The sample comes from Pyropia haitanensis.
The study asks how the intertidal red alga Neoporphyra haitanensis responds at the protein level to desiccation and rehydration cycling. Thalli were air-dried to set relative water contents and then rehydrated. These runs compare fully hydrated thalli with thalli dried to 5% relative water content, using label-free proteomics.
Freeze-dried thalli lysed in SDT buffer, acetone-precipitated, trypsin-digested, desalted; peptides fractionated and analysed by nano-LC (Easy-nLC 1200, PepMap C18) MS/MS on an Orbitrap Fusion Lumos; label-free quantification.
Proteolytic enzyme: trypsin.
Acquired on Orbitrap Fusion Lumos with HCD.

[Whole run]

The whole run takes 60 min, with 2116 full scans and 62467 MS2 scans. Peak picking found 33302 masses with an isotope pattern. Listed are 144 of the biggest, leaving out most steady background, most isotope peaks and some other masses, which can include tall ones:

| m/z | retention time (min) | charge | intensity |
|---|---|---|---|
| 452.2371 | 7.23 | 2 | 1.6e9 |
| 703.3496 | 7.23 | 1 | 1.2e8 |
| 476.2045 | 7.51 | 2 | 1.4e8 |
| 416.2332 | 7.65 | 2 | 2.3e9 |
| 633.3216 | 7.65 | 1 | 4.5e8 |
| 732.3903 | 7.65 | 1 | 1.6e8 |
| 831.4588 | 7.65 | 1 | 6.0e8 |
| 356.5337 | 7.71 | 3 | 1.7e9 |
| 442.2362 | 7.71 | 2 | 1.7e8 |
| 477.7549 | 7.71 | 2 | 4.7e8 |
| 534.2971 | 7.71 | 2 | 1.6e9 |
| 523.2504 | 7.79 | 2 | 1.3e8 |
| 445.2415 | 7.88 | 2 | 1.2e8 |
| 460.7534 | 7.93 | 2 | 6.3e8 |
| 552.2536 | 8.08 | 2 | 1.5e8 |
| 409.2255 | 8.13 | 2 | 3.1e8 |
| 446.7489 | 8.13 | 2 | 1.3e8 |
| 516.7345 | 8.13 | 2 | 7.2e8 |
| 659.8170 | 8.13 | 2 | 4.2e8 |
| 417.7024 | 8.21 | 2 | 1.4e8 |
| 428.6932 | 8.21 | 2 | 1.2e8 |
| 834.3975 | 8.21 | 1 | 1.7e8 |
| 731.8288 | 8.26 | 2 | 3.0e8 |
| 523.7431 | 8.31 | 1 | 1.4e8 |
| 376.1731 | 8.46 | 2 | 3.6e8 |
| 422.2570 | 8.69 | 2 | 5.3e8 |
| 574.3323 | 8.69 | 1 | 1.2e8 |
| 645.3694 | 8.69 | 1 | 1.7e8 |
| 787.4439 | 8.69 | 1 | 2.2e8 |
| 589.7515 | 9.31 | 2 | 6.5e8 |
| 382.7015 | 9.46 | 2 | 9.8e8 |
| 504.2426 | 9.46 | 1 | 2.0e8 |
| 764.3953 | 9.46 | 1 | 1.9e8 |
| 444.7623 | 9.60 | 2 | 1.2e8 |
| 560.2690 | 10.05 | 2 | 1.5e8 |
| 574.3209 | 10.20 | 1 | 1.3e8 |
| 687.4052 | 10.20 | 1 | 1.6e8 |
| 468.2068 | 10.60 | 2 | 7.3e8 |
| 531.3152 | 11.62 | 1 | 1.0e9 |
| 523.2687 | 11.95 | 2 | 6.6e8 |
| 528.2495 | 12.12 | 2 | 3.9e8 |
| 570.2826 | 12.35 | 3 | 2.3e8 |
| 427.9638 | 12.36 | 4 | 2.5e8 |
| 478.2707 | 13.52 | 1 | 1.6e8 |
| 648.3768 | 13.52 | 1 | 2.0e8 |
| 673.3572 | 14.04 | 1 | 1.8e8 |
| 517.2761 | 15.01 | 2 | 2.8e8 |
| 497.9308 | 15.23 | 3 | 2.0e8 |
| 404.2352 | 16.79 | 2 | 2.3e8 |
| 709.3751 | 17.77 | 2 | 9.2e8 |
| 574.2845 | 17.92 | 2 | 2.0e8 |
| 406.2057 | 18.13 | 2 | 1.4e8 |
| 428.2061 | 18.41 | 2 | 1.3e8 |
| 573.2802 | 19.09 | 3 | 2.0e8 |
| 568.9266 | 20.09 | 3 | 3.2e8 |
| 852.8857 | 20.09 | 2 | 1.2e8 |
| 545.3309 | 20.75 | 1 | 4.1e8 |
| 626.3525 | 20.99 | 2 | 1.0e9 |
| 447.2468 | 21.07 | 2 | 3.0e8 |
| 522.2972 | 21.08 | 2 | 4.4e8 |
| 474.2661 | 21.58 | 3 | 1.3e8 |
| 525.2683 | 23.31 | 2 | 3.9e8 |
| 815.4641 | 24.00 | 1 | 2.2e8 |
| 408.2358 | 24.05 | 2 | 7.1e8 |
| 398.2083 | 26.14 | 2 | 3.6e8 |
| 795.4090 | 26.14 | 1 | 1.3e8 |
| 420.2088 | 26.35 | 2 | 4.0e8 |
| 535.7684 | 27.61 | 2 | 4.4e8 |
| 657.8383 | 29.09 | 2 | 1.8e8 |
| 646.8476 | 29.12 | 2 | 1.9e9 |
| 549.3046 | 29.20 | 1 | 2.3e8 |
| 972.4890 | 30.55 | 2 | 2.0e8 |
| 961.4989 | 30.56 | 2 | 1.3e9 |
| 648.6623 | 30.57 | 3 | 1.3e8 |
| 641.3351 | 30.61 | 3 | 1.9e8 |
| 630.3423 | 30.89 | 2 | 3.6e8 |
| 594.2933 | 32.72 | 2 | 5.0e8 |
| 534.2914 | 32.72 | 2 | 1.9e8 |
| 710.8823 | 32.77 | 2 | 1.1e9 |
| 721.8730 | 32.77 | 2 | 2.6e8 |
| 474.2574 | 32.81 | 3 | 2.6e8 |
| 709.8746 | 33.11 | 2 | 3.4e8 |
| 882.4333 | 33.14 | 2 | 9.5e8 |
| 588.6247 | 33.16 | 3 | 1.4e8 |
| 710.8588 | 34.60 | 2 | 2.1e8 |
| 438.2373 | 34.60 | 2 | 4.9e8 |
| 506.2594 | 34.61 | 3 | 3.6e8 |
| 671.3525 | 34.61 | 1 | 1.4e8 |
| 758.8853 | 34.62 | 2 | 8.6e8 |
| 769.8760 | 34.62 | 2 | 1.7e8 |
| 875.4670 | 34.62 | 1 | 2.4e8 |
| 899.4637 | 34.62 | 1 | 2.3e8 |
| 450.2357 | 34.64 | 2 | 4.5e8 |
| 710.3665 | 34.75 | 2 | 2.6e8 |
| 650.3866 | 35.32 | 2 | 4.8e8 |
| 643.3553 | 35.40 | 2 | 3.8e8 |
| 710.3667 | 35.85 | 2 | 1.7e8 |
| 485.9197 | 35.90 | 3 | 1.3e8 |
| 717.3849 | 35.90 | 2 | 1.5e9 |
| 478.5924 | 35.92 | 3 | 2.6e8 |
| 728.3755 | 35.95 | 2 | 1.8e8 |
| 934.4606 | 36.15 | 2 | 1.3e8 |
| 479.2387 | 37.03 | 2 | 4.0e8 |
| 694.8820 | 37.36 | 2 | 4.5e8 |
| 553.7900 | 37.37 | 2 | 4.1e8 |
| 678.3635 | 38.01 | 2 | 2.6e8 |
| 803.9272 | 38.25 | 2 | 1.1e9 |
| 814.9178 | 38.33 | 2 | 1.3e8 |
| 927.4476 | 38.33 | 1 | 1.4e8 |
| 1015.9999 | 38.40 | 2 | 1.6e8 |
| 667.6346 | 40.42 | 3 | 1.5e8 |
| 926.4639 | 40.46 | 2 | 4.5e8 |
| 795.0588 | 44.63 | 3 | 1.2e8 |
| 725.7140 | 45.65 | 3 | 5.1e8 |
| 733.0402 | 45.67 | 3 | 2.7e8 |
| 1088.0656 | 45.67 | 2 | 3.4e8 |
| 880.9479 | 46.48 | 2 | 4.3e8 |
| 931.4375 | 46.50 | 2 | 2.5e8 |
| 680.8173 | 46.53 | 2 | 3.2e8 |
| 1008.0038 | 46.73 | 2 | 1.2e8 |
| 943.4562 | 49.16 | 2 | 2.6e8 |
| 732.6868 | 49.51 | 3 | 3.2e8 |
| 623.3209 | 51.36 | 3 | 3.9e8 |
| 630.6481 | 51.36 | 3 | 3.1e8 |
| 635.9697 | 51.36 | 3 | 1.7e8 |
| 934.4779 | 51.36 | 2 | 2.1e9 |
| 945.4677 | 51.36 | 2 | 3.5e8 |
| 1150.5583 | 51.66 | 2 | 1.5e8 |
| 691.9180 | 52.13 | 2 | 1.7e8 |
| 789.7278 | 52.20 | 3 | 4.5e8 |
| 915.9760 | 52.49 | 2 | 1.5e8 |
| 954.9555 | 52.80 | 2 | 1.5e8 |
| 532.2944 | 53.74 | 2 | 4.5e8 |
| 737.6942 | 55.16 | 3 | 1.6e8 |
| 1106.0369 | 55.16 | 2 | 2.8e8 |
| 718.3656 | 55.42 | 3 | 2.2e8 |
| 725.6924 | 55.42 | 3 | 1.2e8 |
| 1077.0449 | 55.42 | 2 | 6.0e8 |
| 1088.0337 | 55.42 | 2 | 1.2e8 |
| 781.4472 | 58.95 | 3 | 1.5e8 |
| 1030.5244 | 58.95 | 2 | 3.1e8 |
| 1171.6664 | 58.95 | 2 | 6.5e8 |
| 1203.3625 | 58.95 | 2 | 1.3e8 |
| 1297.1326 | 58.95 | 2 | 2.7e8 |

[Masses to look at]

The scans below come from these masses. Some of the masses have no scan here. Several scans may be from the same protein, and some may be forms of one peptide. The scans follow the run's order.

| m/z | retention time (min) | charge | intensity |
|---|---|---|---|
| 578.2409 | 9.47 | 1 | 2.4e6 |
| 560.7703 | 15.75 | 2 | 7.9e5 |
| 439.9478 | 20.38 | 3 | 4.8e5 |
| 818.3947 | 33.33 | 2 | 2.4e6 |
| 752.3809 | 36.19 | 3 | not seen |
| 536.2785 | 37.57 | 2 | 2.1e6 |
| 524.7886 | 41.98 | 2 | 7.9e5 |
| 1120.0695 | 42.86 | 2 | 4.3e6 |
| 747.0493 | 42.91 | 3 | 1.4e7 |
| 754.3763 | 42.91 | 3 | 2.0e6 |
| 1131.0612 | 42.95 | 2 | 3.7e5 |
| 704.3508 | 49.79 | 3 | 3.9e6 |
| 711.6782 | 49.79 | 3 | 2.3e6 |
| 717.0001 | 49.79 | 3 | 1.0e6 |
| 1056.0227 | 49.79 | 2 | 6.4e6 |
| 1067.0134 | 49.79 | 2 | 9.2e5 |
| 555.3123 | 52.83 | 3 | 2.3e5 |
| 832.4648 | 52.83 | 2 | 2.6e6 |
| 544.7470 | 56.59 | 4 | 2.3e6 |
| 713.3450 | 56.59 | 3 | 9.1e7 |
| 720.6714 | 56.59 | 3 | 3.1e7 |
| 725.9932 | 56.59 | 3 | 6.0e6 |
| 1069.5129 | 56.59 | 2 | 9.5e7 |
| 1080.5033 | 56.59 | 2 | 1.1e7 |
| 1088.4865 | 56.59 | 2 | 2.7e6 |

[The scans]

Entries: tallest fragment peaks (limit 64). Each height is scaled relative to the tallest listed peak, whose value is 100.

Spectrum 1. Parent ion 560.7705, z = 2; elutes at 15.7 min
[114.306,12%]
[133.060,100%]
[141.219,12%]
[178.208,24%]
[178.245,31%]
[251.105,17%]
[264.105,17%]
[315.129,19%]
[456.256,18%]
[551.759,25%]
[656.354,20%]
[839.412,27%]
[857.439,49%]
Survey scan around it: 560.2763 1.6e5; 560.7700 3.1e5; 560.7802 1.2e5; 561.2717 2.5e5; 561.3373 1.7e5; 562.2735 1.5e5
Fragment assignments: 133.060 [y1], 264.105 [y2], 656.354 [b6], 857.439 [b8], 839.412 [b8-H2O], 551.759 [precursor-H2O²⁺], 315.129 [internal-EAN]
Leading candidate: KDVLEANSMN (likely)
Source protein: Cytochrome c6 (petJ, M9PRP8, Pyropia haitanensis), if the peptide is right

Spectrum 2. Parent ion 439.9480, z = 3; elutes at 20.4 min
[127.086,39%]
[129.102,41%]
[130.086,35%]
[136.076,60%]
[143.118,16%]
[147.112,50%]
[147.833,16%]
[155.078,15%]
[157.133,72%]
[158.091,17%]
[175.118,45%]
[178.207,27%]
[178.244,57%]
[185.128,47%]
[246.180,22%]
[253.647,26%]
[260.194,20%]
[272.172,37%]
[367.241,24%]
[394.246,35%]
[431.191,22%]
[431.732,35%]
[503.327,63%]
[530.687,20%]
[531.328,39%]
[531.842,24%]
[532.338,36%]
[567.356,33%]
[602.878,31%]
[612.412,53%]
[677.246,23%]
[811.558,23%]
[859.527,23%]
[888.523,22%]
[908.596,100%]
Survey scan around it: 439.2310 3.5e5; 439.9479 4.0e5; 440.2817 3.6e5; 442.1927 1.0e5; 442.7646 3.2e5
Fragment assignments: 147.112 [y1], 246.180 [y2], 612.412 [y6], 908.596 [y9], 503.327 [y10²⁺], 531.842 [y11²⁺], 567.356 [y12²⁺], 602.878 [y13²⁺], 185.128 [b2], 129.102 [y1-H2O], 130.086 [y1-NH3], 157.133 [a2], 394.246 [internal-PPAK]
Leading candidate: LAAGPPAKPVGLVK (confident)
Source protein: Uncharacterized protein (I4F81_006970, A0ACC3C2P7, Pyropia yezoensis)

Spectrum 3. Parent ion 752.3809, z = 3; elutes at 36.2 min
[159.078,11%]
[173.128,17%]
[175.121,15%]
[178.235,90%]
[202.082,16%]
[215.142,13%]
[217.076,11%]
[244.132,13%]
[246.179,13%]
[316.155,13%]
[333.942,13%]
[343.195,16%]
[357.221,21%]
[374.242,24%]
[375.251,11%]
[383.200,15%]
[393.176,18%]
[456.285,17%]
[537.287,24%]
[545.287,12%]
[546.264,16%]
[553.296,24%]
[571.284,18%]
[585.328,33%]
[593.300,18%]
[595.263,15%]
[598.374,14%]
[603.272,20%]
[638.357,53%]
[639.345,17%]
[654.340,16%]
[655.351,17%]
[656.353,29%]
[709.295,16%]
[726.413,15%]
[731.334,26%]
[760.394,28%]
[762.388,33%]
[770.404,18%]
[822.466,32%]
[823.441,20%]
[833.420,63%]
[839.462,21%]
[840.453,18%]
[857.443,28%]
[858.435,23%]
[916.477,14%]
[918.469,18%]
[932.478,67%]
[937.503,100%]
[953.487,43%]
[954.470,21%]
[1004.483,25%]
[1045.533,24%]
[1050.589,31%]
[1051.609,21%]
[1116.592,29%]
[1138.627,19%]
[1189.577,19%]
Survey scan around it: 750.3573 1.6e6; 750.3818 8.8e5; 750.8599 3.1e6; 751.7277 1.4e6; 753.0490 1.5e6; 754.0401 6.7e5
Fragment assignments: 246.179 [y2], 374.242 [y3], 638.357 [y5], 822.466 [y7], 937.503 [y8], 1050.589 [y9], 244.132 [b2], 343.195 [b3], 456.285 [b4], 585.328 [b5], 656.353 [b6], 770.404 [b7], 857.443 [b8], 1004.483 [b9], 603.272 [b11²⁺], 357.221 [y3-NH3], 639.345 [b6-NH3], 393.176 [internal-TYQ]
Leading candidate: KDVLEANSM[+15.9949]NSIDAITYQVK (confident)
Source protein: Cytochrome c6 (petJ, M9PRP8, Pyropia haitanensis)

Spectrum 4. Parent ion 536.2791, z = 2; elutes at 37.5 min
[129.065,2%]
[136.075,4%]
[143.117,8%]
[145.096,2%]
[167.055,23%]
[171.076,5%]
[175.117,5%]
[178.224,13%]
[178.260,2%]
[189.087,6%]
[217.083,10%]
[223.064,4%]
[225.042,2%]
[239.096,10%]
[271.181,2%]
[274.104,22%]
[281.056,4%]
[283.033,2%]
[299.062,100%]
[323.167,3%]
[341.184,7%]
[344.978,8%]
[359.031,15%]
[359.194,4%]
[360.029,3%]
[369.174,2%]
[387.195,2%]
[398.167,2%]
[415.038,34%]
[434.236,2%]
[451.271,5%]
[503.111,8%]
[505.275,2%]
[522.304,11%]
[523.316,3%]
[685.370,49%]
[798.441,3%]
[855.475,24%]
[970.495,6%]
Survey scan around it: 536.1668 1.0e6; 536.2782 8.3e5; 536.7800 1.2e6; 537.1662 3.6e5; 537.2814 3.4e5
Fragment assignments: 175.117 [y1], 451.271 [y3], 522.304 [y4], 685.370 [y5], 798.441 [y6], 855.475 [y7], 970.495 [y8], 217.083 [b2], 274.104 [b3], 271.181 [y2-NH3], 434.236 [y3-NH3], 505.275 [y4-NH3], 369.174 [b4-H2O], 189.087 [a2], 136.075 [imm(Y)]
Leading candidate: TDGIYAYIR (confident)
Source protein: Uncharacterized protein (I4F81_007292, A0ACC3C4F6, Pyropia yezoensis)

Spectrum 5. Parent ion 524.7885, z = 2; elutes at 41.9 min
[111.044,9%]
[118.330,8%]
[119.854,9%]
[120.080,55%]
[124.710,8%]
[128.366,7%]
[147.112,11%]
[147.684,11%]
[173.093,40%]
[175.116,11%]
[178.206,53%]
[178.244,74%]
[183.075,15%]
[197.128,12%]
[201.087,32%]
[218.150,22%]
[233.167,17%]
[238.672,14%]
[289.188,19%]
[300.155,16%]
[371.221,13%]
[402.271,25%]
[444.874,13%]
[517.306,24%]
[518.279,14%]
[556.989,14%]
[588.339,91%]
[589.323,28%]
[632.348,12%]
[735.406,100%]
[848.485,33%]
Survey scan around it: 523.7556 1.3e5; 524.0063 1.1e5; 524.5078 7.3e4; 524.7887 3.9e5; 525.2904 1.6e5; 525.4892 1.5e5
Fragment assignments: 147.112 [y1], 218.150 [y2], 289.188 [y3], 402.271 [y4], 517.306 [y5], 588.339 [y6], 735.406 [y7], 848.485 [y8], 201.087 [b2], 183.075 [b2-H2O], 173.093 [a2], 300.155 [internal-ADL], 120.080 [imm(F)]
Leading candidate: EALFADLAAK (confident)
Source protein: Uncharacterized protein (I4F81_006970, A0ACC3C2P7, Pyropia yezoensis)

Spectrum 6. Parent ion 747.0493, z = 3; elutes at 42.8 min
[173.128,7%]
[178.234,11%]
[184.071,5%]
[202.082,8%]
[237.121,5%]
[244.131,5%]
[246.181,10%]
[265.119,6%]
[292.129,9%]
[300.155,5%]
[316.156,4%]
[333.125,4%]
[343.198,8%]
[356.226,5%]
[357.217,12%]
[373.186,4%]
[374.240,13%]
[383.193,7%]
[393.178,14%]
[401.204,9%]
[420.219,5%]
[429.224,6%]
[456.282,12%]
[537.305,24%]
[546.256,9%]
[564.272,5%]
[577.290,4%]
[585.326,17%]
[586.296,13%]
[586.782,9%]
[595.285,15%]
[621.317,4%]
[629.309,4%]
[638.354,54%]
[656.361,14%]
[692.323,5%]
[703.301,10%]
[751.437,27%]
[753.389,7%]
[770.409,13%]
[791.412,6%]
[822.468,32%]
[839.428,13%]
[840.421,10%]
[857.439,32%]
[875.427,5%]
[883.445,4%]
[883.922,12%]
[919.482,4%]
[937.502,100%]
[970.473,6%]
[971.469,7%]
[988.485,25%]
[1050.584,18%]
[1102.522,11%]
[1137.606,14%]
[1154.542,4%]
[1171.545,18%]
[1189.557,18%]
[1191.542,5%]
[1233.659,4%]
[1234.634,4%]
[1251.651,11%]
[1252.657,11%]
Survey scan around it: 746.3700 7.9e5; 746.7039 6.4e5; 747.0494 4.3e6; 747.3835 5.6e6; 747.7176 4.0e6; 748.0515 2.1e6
Compared with scan 3, the neutral mass is about 15.99 Da lighter. The peaks in common include that scan's b7, b8, y2, y3, y5, y7, y8 and y9. Shifted by that mass, divided by the ion's charge: that scan's b9 to 988.485, b11²⁺ to 595.285.
Fragment assignments: 246.181 [y2], 374.240 [y3], 537.305 [y4], 638.354 [y5], 751.437 [y6], 822.468 [y7], 937.502 [y8], 1050.584 [y9], 1137.606 [y10], 1251.651 [y11], 244.131 [b2], 343.198 [b3], 456.282 [b4], 585.326 [b5], 656.361 [b6], 770.409 [b7], 857.439 [b8], 429.224 [b8²⁺], 988.485 [b9], 1102.522 [b10], 1189.557 [b11], 595.285 [b11²⁺], 357.217 [y3-NH3], 621.317 [y5-NH3], 919.482 [y8-H2O], 1233.659 [y11-H2O], 1234.634 [y11-NH3], 883.922 [y16-NH3²⁺], 753.389 [b7-NH3], 839.428 [b8-H2O], 840.421 [b8-NH3], 420.219 [b8-H2O²⁺], 970.473 [b9-H2O], 1171.545 [b11-H2O], 184.071 [internal-NS-H2O], 202.082 [internal-NS], 265.119 [internal-TY], 292.129 [internal-YQ], 300.155 [internal-IDA], 333.125 [internal-NSM], 393.178 [internal-TYQ], 401.204 [internal-DAIT], 971.469 [b9-H2O 13C], 1252.657 [y11 13C]
Leading candidate: KDVLEANSMNSIDAITYQVK (confident)
Source protein: Cytochrome c6 (petJ, M9PRP8, Pyropia haitanensis)

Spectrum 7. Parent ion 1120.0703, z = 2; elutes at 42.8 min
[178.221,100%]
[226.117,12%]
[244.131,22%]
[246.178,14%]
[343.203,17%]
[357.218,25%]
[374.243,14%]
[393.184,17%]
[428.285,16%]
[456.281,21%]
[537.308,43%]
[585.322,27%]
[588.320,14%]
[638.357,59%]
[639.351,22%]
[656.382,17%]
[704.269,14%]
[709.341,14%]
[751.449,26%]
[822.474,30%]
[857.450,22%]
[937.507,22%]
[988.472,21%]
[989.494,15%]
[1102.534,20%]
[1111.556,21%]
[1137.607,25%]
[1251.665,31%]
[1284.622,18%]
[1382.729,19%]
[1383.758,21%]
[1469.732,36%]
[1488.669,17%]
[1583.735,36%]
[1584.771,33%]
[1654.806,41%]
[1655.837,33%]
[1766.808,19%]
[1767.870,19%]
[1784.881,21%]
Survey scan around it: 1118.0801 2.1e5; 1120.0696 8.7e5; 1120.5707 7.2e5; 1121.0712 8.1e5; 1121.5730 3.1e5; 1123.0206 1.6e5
Same neutral mass as scan 6, at another charge and at about the same time. The peaks in common include scan 6's y3, y4, y5, y6, y7, y8, y10 and y11.
Fragment assignments: 246.178 [y2], 374.243 [y3], 537.308 [y4], 638.357 [y5], 751.449 [y6], 822.474 [y7], 937.507 [y8], 1137.607 [y10], 1251.665 [y11], 1382.729 [y12], 1469.732 [y13], 1654.806 [y15], 244.131 [b2], 343.203 [b3], 456.281 [b4], 585.322 [b5], 857.450 [b8], 988.472 [b9], 1102.534 [b10], 709.341 [b13²⁺], 357.218 [y3-NH3], 1766.808 [y16-NH3], 989.494 [y18-H2O²⁺], 226.117 [b2-H2O], 639.351 [b6-NH3], 1284.622 [b12-H2O], 1584.771 [b15-NH3], 1111.556 [precursor-NH3²⁺]
Leading candidate: KDVLEANSMNSIDAITYQVK (confident)
Source protein: Cytochrome c6 (petJ, M9PRP8, Pyropia haitanensis)

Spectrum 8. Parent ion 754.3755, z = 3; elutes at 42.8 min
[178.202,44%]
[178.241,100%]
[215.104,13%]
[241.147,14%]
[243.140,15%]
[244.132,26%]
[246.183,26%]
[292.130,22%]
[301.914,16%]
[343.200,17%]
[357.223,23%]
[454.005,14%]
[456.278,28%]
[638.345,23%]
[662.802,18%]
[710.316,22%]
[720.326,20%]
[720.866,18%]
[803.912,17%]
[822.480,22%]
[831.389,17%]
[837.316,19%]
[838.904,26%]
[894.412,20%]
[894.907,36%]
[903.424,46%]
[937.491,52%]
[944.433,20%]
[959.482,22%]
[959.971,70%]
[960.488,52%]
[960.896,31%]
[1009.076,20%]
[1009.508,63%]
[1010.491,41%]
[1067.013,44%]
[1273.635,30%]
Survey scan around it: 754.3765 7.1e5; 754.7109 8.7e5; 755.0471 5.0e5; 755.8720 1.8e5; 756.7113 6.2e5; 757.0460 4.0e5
Compared with scan 6, the neutral mass is about 21.98 Da heavier. Recurring here: scan 6's b2, b3, b4, y2, y5 and y7. Moved by the same mass: that scan's y8 to 959.482, y11 to 1273.635.
Fragment assignments: 246.183 [y2], 638.345 [y5], 822.480 [y7], 959.482 [y8], 1273.635 [y11], 838.904 [y15²⁺], 903.424 [y16²⁺], 959.971 [y17²⁺], 1009.508 [y18²⁺], 1067.013 [y19²⁺], 244.132 [b2], 343.200 [b3], 456.278 [b4], 720.326 [b13²⁺], 944.433 [b17²⁺], 894.412 [y16-H2O²⁺], 894.907 [y16-NH3²⁺], 215.104 [internal-DV], 292.130 [internal-YQ]
Leading candidate: KDVLEANSMNSIDAITYQVK with a sodium ion in place of a proton (+21.982 Da) (unlocalised) (probable)
Source protein: Cytochrome c6 (petJ, M9PRP8, Pyropia haitanensis)

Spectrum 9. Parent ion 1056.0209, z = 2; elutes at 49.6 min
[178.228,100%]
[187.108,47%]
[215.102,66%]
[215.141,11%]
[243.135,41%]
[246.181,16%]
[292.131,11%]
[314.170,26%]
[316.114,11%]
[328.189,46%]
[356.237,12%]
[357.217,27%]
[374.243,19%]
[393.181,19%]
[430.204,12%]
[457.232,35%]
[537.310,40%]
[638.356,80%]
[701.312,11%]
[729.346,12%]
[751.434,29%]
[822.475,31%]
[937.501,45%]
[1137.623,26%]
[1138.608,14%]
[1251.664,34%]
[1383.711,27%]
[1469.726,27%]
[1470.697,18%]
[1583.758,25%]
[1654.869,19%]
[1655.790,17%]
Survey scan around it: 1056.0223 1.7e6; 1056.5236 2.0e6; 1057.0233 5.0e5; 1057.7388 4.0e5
Compared with scan 7, this peptide measures about 128.10 Da lighter. The peaks in common include that scan's y4, y5, y6, y7, y8, y10, y11 and y13. Moved by the same mass: scan 7's b3 to 215.102 (b2 here), b4 to 328.189 (b3 here), b5 to 457.232 (b4 here), b8 to 729.346 (b7 here).
Fragment assignments: 246.181 [y2], 374.243 [y3], 537.310 [y4], 638.356 [y5], 751.434 [y6], 822.475 [y7], 937.501 [y8], 1137.623 [y10], 1251.664 [y11], 1469.726 [y13], 1583.758 [y14], 215.102 [b2], 328.189 [b3], 457.232 [b4], 729.346 [b7], 357.217 [y3-NH3], 187.108 [a2], 215.141 [internal-IT], 243.135 [internal-LE], 292.131 [internal-YQ], 314.170 [internal-LEA], 393.181 [internal-TYQ]
Leading candidate: DVLEANSMNSIDAITYQVK (confident)
Source protein: Cytochrome c6 (petJ, M9PRP8, Pyropia haitanensis)

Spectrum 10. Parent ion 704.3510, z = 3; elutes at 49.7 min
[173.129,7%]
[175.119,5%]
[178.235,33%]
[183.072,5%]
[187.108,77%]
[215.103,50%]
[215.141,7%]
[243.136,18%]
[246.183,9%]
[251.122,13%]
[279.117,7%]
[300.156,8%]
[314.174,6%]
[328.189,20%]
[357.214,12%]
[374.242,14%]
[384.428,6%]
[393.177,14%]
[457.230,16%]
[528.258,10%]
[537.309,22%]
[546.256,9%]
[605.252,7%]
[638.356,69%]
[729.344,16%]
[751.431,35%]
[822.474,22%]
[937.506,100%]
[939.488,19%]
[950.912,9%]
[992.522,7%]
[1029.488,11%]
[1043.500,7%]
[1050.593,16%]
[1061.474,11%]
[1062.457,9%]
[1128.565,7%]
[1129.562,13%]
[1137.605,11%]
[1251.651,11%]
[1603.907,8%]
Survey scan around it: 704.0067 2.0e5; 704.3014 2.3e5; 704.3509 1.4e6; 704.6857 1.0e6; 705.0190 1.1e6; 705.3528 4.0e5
Same neutral mass as scan 9, at another charge and at about the same time. Shared peaks include that scan's y3, y4, y5, y6, y7, y8, y10 and y11.
Fragment assignments: 246.183 [y2], 374.242 [y3], 537.309 [y4], 638.356 [y5], 751.431 [y6], 822.474 [y7], 937.506 [y8], 1050.593 [y9], 1137.605 [y10], 1251.651 [y11], 215.103 [b2], 328.189 [b3], 457.230 [b4], 528.258 [b5], 729.344 [b7], 1061.474 [b10], 357.214 [y3-NH3], 187.108 [a2], 215.141 [internal-IT], 243.136 [internal-LE], 300.156 [internal-IDA], 314.174 [internal-LEA], 393.177 [internal-TYQ]
Leading candidate: DVLEANSMNSIDAITYQVK (confident)
Source protein: Cytochrome c6 (petJ, M9PRP8, Pyropia haitanensis)

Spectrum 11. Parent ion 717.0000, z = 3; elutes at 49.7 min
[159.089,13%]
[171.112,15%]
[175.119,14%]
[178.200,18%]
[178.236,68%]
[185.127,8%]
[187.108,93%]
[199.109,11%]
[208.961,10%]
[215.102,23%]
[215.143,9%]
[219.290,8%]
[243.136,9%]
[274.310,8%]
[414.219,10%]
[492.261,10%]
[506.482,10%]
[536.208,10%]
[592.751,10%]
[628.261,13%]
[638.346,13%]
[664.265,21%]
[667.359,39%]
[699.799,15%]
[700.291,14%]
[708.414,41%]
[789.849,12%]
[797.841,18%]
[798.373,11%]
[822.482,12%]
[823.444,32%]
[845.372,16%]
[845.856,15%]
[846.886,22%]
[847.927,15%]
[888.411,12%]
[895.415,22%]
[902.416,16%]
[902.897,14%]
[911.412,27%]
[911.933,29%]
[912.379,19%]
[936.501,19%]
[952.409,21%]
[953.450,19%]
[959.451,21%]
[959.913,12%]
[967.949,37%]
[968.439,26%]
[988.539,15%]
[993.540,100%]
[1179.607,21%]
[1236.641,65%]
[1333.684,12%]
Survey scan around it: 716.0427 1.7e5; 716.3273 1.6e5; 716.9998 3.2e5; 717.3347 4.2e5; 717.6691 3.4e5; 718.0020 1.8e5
Fragment assignments: 638.346 [y5], 822.482 [y7], 846.886 [y15²⁺], 911.412 [y16²⁺], 967.949 [y17²⁺], 215.102 [b2], 902.416 [y16-H2O²⁺], 902.897 [y16-NH3²⁺], 959.451 [y17-NH3²⁺], 187.108 [a2]
Leading candidate: DVLEANSMNSIDAITYQVK with a calcium ion in place of two protons (+37.947 Da) (unlocalised) (possible)
Source protein: Cytochrome c6 (petJ, M9PRP8, Pyropia haitanensis), if the peptide is right

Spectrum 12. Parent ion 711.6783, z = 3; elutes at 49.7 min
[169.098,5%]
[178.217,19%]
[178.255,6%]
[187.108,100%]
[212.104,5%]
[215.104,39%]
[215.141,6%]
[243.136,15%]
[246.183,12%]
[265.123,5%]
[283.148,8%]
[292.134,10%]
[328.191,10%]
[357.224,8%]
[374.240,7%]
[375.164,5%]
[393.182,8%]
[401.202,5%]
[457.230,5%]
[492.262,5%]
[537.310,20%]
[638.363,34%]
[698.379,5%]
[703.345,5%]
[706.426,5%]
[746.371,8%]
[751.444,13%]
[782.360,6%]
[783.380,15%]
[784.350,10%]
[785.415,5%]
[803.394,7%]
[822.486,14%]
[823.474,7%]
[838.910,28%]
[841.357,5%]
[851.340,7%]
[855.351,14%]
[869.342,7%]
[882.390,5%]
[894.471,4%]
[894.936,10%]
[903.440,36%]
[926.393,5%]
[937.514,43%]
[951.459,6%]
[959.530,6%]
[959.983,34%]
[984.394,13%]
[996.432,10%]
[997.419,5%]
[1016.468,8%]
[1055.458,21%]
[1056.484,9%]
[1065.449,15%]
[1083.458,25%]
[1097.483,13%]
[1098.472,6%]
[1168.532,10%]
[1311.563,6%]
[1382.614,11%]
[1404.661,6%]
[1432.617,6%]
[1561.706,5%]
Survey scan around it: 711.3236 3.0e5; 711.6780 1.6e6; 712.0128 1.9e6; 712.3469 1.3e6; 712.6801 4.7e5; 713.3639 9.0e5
Fragment assignments: no assignments
Leading candidate: not identified

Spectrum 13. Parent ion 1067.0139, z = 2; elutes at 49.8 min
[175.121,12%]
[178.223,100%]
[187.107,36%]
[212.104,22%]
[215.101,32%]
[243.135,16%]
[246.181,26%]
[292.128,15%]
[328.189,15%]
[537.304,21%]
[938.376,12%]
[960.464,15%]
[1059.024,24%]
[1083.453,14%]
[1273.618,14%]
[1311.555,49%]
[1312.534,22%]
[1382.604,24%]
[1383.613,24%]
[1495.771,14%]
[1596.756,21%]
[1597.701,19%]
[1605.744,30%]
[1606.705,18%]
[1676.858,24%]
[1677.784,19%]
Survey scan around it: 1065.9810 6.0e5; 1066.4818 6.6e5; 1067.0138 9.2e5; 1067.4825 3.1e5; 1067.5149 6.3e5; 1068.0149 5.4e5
Fragment assignments: 246.181 [y2], 537.304 [y4], 1273.618 [y11], 1605.744 [y14], 215.101 [b2], 328.189 [b3], 1311.555 [b12], 1382.604 [b13], 187.107 [a2], 1383.613 [b13 13C]
Leading candidate: DVLEANSMNSIDAITYQVK plus a sodium ion in place of a proton (+21.982 Da), site not determined (possible)
Source protein: Cytochrome c6 (petJ, M9PRP8, Pyropia haitanensis), if the peptide is right

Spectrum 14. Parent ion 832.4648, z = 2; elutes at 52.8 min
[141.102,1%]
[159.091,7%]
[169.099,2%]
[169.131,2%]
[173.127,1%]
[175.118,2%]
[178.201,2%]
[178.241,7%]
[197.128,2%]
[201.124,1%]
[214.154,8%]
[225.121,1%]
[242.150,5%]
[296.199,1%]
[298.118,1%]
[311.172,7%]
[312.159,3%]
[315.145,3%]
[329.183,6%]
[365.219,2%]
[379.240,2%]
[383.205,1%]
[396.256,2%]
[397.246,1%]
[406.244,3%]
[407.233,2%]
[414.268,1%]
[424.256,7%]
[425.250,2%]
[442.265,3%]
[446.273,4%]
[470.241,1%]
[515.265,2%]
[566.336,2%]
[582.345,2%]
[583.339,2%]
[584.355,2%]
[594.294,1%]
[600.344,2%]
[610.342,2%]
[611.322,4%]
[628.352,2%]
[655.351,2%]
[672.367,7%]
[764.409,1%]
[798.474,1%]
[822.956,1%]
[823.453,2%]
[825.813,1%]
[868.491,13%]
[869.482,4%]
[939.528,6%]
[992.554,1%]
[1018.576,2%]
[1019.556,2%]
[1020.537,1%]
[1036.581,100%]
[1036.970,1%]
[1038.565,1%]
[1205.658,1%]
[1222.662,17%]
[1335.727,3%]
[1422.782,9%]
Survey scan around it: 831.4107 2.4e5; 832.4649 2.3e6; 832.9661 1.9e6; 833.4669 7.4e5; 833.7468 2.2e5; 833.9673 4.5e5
Fragment assignments: 175.118 [y1], 446.273 [y4], 672.367 [y6], 868.491 [y8], 939.528 [y9], 1036.581 [y10], 1222.662 [y11], 1422.782 [y13], 242.150 [b2], 329.183 [b3], 442.265 [b4], 628.352 [b5], 992.554 [b9], 655.351 [y6-NH3], 1018.576 [y10-H2O], 1019.556 [y10-NH3], 225.121 [b2-NH3], 311.172 [b3-H2O], 312.159 [b3-NH3], 424.256 [b4-H2O], 610.342 [b5-H2O], 611.322 [b5-NH3], 214.154 [a2], 823.453 [precursor-H2O²⁺], 141.102 [internal-PA-CO], 169.099 [internal-PA], 197.128 [internal-PV], 201.124 [internal-IS], 365.219 [internal-PAPV], 159.091 [imm(W)]
Leading candidate: QISLWPAPVPEGTLR (confident)
Source protein: Uncharacterized protein (I4F81_007292, A0ACC3C4F6, Pyropia yezoensis)

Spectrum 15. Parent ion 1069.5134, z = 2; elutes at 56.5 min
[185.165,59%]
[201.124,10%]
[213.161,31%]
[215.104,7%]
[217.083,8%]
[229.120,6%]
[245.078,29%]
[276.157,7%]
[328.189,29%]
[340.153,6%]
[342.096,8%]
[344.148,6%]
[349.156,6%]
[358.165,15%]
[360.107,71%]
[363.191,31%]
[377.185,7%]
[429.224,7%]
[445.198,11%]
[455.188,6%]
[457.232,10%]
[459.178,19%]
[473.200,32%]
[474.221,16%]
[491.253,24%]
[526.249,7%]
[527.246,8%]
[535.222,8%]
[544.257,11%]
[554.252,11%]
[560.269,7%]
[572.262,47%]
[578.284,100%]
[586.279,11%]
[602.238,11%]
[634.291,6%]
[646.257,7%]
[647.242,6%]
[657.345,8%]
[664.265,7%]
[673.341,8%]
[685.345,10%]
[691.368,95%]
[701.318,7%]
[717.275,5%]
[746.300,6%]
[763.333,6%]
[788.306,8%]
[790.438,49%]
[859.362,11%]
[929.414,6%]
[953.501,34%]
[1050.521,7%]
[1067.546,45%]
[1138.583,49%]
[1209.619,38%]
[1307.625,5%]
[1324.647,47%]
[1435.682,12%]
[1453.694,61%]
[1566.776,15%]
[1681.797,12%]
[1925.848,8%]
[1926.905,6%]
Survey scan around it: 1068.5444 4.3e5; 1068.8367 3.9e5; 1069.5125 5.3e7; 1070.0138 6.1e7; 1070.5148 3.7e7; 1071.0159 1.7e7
Fragment assignments: 276.157 [y2], 363.191 [y3], 491.253 [y4], 578.284 [y5], 691.368 [y6], 790.438 [y7], 953.501 [y8], 1067.546 [y9], 1138.583 [y10], 1209.619 [y11], 1324.647 [y12], 1453.694 [y13], 1566.776 [y14], 1681.797 [y15], 213.161 [b2], 328.189 [b3], 457.232 [b4], 572.262 [b5], 685.345 [b6], 929.414 [b8], 474.221 [y4-NH3], 560.269 [y5-H2O], 1050.521 [y9-NH3], 1307.625 [y12-NH3], 1435.682 [y13-H2O], 554.252 [b5-H2O], 185.165 [a2], 201.124 [internal-LS], 215.104 [internal-VD], 217.083 [internal-SE], 229.120 [internal-DI], 245.078 [internal-DE], 340.153 [internal-EDI-H2O], 342.096 [internal-DED-H2O], 344.148 [internal-VDE], 349.156 [internal-ANY], 358.165 [internal-EDI], 360.107 [internal-DED], 377.185 [internal-NYV], 459.178 [internal-VDED]
Leading candidate: LVDEDIEDAANYVLSQSEK (confident)
Source protein: Cytochrome c6 (petJ, M9PRP8, Pyropia haitanensis)

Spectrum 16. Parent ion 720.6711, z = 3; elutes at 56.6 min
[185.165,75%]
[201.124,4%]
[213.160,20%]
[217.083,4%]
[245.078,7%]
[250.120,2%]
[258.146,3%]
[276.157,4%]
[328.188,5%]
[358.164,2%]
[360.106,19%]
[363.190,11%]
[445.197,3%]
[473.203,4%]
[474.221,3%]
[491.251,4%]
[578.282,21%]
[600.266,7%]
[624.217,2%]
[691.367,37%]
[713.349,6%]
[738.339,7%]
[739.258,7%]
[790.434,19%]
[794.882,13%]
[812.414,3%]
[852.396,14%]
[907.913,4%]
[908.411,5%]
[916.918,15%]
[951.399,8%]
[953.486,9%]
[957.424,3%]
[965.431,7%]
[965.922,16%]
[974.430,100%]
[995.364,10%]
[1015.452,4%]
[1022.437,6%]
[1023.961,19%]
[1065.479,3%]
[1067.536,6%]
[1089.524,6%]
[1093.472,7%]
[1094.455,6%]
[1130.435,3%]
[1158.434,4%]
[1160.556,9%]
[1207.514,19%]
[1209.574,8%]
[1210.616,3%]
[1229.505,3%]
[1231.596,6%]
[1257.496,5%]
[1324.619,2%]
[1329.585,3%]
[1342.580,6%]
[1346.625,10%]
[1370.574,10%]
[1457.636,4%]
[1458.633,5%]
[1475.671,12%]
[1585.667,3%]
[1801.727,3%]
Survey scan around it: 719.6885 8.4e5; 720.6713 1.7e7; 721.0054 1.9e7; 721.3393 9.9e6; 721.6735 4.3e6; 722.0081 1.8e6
Against scan 15, the neutral mass is about 21.98 Da heavier. Recurring here: that scan's b3, y2, y3, y4, y5, y6, y7 and y9. Moved by the same mass: that scan's b8 to 951.399, y12 to 1346.625, y13 to 1475.671.
Fragment assignments: 276.157 [y2], 363.190 [y3], 491.251 [y4], 578.282 [y5], 691.367 [y6], 790.434 [y7], 1067.536 [y9], 1346.625 [y12], 1475.671 [y13], 738.339 [y13²⁺], 794.882 [y14²⁺], 852.396 [y15²⁺], 916.918 [y16²⁺], 974.430 [y17²⁺], 1023.961 [y18²⁺], 213.160 [b2], 328.188 [b3], 951.399 [b8], 1022.437 [b9], 1093.472 [b10], 1207.514 [b11], 1370.574 [b12], 258.146 [y2-H2O], 474.221 [y4-NH3], 1458.633 [y13-NH3], 907.913 [y16-H2O²⁺], 908.411 [y16-NH3²⁺], 965.431 [y17-H2O²⁺], 965.922 [y17-NH3²⁺], 1015.452 [y18-NH3²⁺], 185.165 [a2], 1065.479 [a10], 1342.580 [a12], 201.124 [internal-LS], 217.083 [internal-SE], 245.078 [internal-DE], 358.164 [internal-EDI], 360.106 [internal-DED]
Leading candidate: LVDEDIEDAANYVLSQSEK with a sodium ion in place of a proton (+21.982 Da) (unlocalised) (probable)
Source protein: Cytochrome c6 (petJ, M9PRP8, Pyropia haitanensis)

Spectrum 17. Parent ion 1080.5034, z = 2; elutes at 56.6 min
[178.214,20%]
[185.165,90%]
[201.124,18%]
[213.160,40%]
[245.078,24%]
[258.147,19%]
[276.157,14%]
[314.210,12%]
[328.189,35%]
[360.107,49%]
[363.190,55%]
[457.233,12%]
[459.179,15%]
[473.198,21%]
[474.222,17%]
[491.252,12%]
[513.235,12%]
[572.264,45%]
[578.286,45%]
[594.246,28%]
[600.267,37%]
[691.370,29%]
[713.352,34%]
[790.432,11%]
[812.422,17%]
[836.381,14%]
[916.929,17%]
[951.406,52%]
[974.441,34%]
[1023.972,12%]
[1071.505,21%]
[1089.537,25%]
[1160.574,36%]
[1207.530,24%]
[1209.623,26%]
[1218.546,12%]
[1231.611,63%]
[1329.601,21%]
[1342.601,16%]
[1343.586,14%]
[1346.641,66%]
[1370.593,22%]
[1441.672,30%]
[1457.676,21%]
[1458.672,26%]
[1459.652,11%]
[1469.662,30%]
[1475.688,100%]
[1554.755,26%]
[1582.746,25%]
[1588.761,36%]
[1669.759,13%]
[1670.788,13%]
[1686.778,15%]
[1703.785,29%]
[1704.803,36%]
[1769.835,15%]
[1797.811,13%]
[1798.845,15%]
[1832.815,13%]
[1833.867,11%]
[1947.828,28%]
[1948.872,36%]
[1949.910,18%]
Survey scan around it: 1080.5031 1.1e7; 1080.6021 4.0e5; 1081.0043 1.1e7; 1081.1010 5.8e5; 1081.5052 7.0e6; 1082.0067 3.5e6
The same neutral mass as scan 16, in a different charge state and at about the same time. A modification may sit on another residue here, which would move the fragments between the two sites. Recurring here: scan 16's y4, y5, y6, y7, y13, y16²⁺, y17²⁺ and y18²⁺.
Fragment assignments: 276.157 [y2], 363.190 [y3], 491.252 [y4], 578.286 [y5], 691.370 [y6], 790.432 [y7], 1209.623 [y11], 1475.688 [y13], 1588.761 [y14], 1703.785 [y15], 1832.815 [y16], 916.929 [y16²⁺], 1947.828 [y17], 974.441 [y17²⁺], 1023.972 [y18²⁺], 213.160 [b2], 328.189 [b3], 457.233 [b4], 572.264 [b5], 836.381 [b7], 951.406 [b8], 1207.530 [b11], 1370.593 [b12], 1469.662 [b13], 1582.746 [b14], 1669.759 [b15], 1797.811 [b16], 258.147 [y2-H2O], 474.222 [y4-NH3], 1457.676 [y13-H2O], 1458.672 [y13-NH3], 1686.778 [y15-NH3], 185.165 [a2], 1342.601 [a12], 1554.755 [a14], 1769.835 [a16], 1071.505 [precursor-H2O²⁺], 201.124 [internal-LS], 245.078 [internal-DE], 360.107 [internal-DED], 459.179 [internal-VDED], 1704.803 [y15 13C]
Leading candidate: LVDEDIEDAANYVLSQSEK with a sodium ion in place of a proton (+21.982 Da) (unlocalised) (probable)
Source protein: Cytochrome c6 (petJ, M9PRP8, Pyropia haitanensis)

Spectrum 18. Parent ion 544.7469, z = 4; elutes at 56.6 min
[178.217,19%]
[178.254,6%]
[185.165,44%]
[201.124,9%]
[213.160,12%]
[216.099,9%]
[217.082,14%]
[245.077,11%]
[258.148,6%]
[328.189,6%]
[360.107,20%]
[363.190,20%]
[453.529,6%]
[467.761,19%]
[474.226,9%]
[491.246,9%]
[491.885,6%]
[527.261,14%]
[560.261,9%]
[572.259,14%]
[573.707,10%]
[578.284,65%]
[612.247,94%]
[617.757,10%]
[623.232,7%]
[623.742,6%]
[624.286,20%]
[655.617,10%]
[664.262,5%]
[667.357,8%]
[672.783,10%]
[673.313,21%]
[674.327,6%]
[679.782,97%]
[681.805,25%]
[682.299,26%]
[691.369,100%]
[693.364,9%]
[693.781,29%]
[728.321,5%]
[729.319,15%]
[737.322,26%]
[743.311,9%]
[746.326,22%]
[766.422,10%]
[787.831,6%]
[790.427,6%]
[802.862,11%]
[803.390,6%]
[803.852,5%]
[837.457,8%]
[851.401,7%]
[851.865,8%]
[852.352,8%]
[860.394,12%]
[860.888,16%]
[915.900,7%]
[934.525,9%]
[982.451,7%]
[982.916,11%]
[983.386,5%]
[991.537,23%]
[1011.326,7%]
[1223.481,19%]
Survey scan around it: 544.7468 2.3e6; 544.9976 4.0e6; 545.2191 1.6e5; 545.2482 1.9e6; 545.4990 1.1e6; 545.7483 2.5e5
Compared with scan 15, this peptide measures about 37.95 Da heavier. Shared peaks include that scan's b2, b3, b5, y3, y4, y5, y6 and y7.
Fragment assignments: 363.190 [y3], 491.246 [y4], 578.284 [y5], 691.369 [y6], 790.427 [y7], 681.805 [y12²⁺], 746.326 [y13²⁺], 802.862 [y14²⁺], 860.394 [y15²⁺], 213.160 [b2], 328.189 [b3], 572.259 [b5], 1223.481 [b11], 258.148 [y2-H2O], 474.226 [y4-NH3], 560.261 [y5-H2O], 674.327 [y6-NH3], 672.783 [y12-H2O²⁺], 737.322 [y13-H2O²⁺], 851.865 [y15-NH3²⁺], 915.900 [y16-H2O²⁺], 185.165 [a2], 360.107 [internal-DED]
Leading candidate: LVDEDIEDAANYVLSQSEK with a calcium ion in place of two protons (+37.947 Da); the site is not settled (probable)
Source protein: Cytochrome c6 (petJ, M9PRP8, Pyropia haitanensis)

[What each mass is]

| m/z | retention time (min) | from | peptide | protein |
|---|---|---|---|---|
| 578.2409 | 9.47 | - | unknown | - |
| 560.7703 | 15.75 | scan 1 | KDVLEANSMN (uncertain) | petJ, if the peptide is right |
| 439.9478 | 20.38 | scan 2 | LAAGPPAKPVGLVK | Uncharacterized protein (A0ACC3C2P7) |
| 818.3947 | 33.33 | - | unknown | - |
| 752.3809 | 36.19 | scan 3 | KDVLEANSM[+15.9949]NSIDAITYQVK | petJ |
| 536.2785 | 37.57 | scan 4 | TDGIYAYIR | Uncharacterized protein (A0ACC3C4F6) |
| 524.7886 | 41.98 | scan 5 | EALFADLAAK | Uncharacterized protein (A0ACC3C2P7) |
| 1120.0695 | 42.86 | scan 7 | KDVLEANSMNSIDAITYQVK | petJ |
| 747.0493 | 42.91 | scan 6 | KDVLEANSMNSIDAITYQVK | petJ |
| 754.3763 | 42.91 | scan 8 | KDVLEANSMNSIDAITYQVK with a sodium ion in place of a proton (+21.982 Da) (unlocalised) | petJ |
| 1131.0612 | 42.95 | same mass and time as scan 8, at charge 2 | KDVLEANSMNSIDAITYQVK + a sodium ion in place of a proton (+21.982 Da) (site open) | petJ |
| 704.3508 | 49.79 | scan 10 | DVLEANSMNSIDAITYQVK | petJ |
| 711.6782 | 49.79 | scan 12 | unknown | - |
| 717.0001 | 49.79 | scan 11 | DVLEANSMNSIDAITYQVK and a calcium ion in place of two protons (+37.947 Da), position not fixed by the fragments (only a guess) | petJ, if the peptide is right |
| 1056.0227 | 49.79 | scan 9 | DVLEANSMNSIDAITYQVK | petJ |
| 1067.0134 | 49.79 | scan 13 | DVLEANSMNSIDAITYQVK + a sodium ion in place of a proton (+21.982 Da) (site open) (only a guess) | petJ, if the peptide is right |
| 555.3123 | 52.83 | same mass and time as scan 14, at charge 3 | QISLWPAPVPEGTLR | Uncharacterized protein (A0ACC3C4F6) |
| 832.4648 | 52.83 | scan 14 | QISLWPAPVPEGTLR | Uncharacterized protein (A0ACC3C4F6) |
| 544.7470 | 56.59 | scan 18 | LVDEDIEDAANYVLSQSEK with a calcium ion in place of two protons (+37.947 Da); the site is not settled | petJ |
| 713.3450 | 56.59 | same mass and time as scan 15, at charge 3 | LVDEDIEDAANYVLSQSEK | petJ |
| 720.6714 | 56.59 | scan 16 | LVDEDIEDAANYVLSQSEK with a sodium ion in place of a proton (+21.982 Da); the site is not settled | petJ |
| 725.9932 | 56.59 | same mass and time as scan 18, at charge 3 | LVDEDIEDAANYVLSQSEK plus a calcium ion in place of two protons (+37.947 Da), site not determined | petJ |
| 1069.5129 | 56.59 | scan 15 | LVDEDIEDAANYVLSQSEK | petJ |
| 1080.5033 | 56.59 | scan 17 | LVDEDIEDAANYVLSQSEK plus a sodium ion in place of a proton (+21.982 Da), site not determined | petJ |
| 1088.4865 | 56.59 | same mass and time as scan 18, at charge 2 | LVDEDIEDAANYVLSQSEK and a calcium ion in place of two protons (+37.947 Da), position not fixed by the fragments | petJ |

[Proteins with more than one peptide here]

- Scans 2 and 5: 2 peptides of Uncharacterized protein (I4F81_006970, A0ACC3C2P7, Pyropia yezoensis). These scans cover residues 20-33 and 87-96 of its 145 residues.
- Scans 3, 6, 7, 8, 9, 10, 15, 16, 17 and 18: 3 peptides of Cytochrome c6 (petJ, M9PRP8, Pyropia haitanensis). These scans cover residues 58-77 and 90-108 of its 110 residues. Scans 1, 11 and 13 may belong here too.
- Scans 4 and 14: 2 peptides of Uncharacterized protein (I4F81_007292, A0ACC3C4F6, Pyropia yezoensis). These scans cover residues 207-230 of its 299 residues.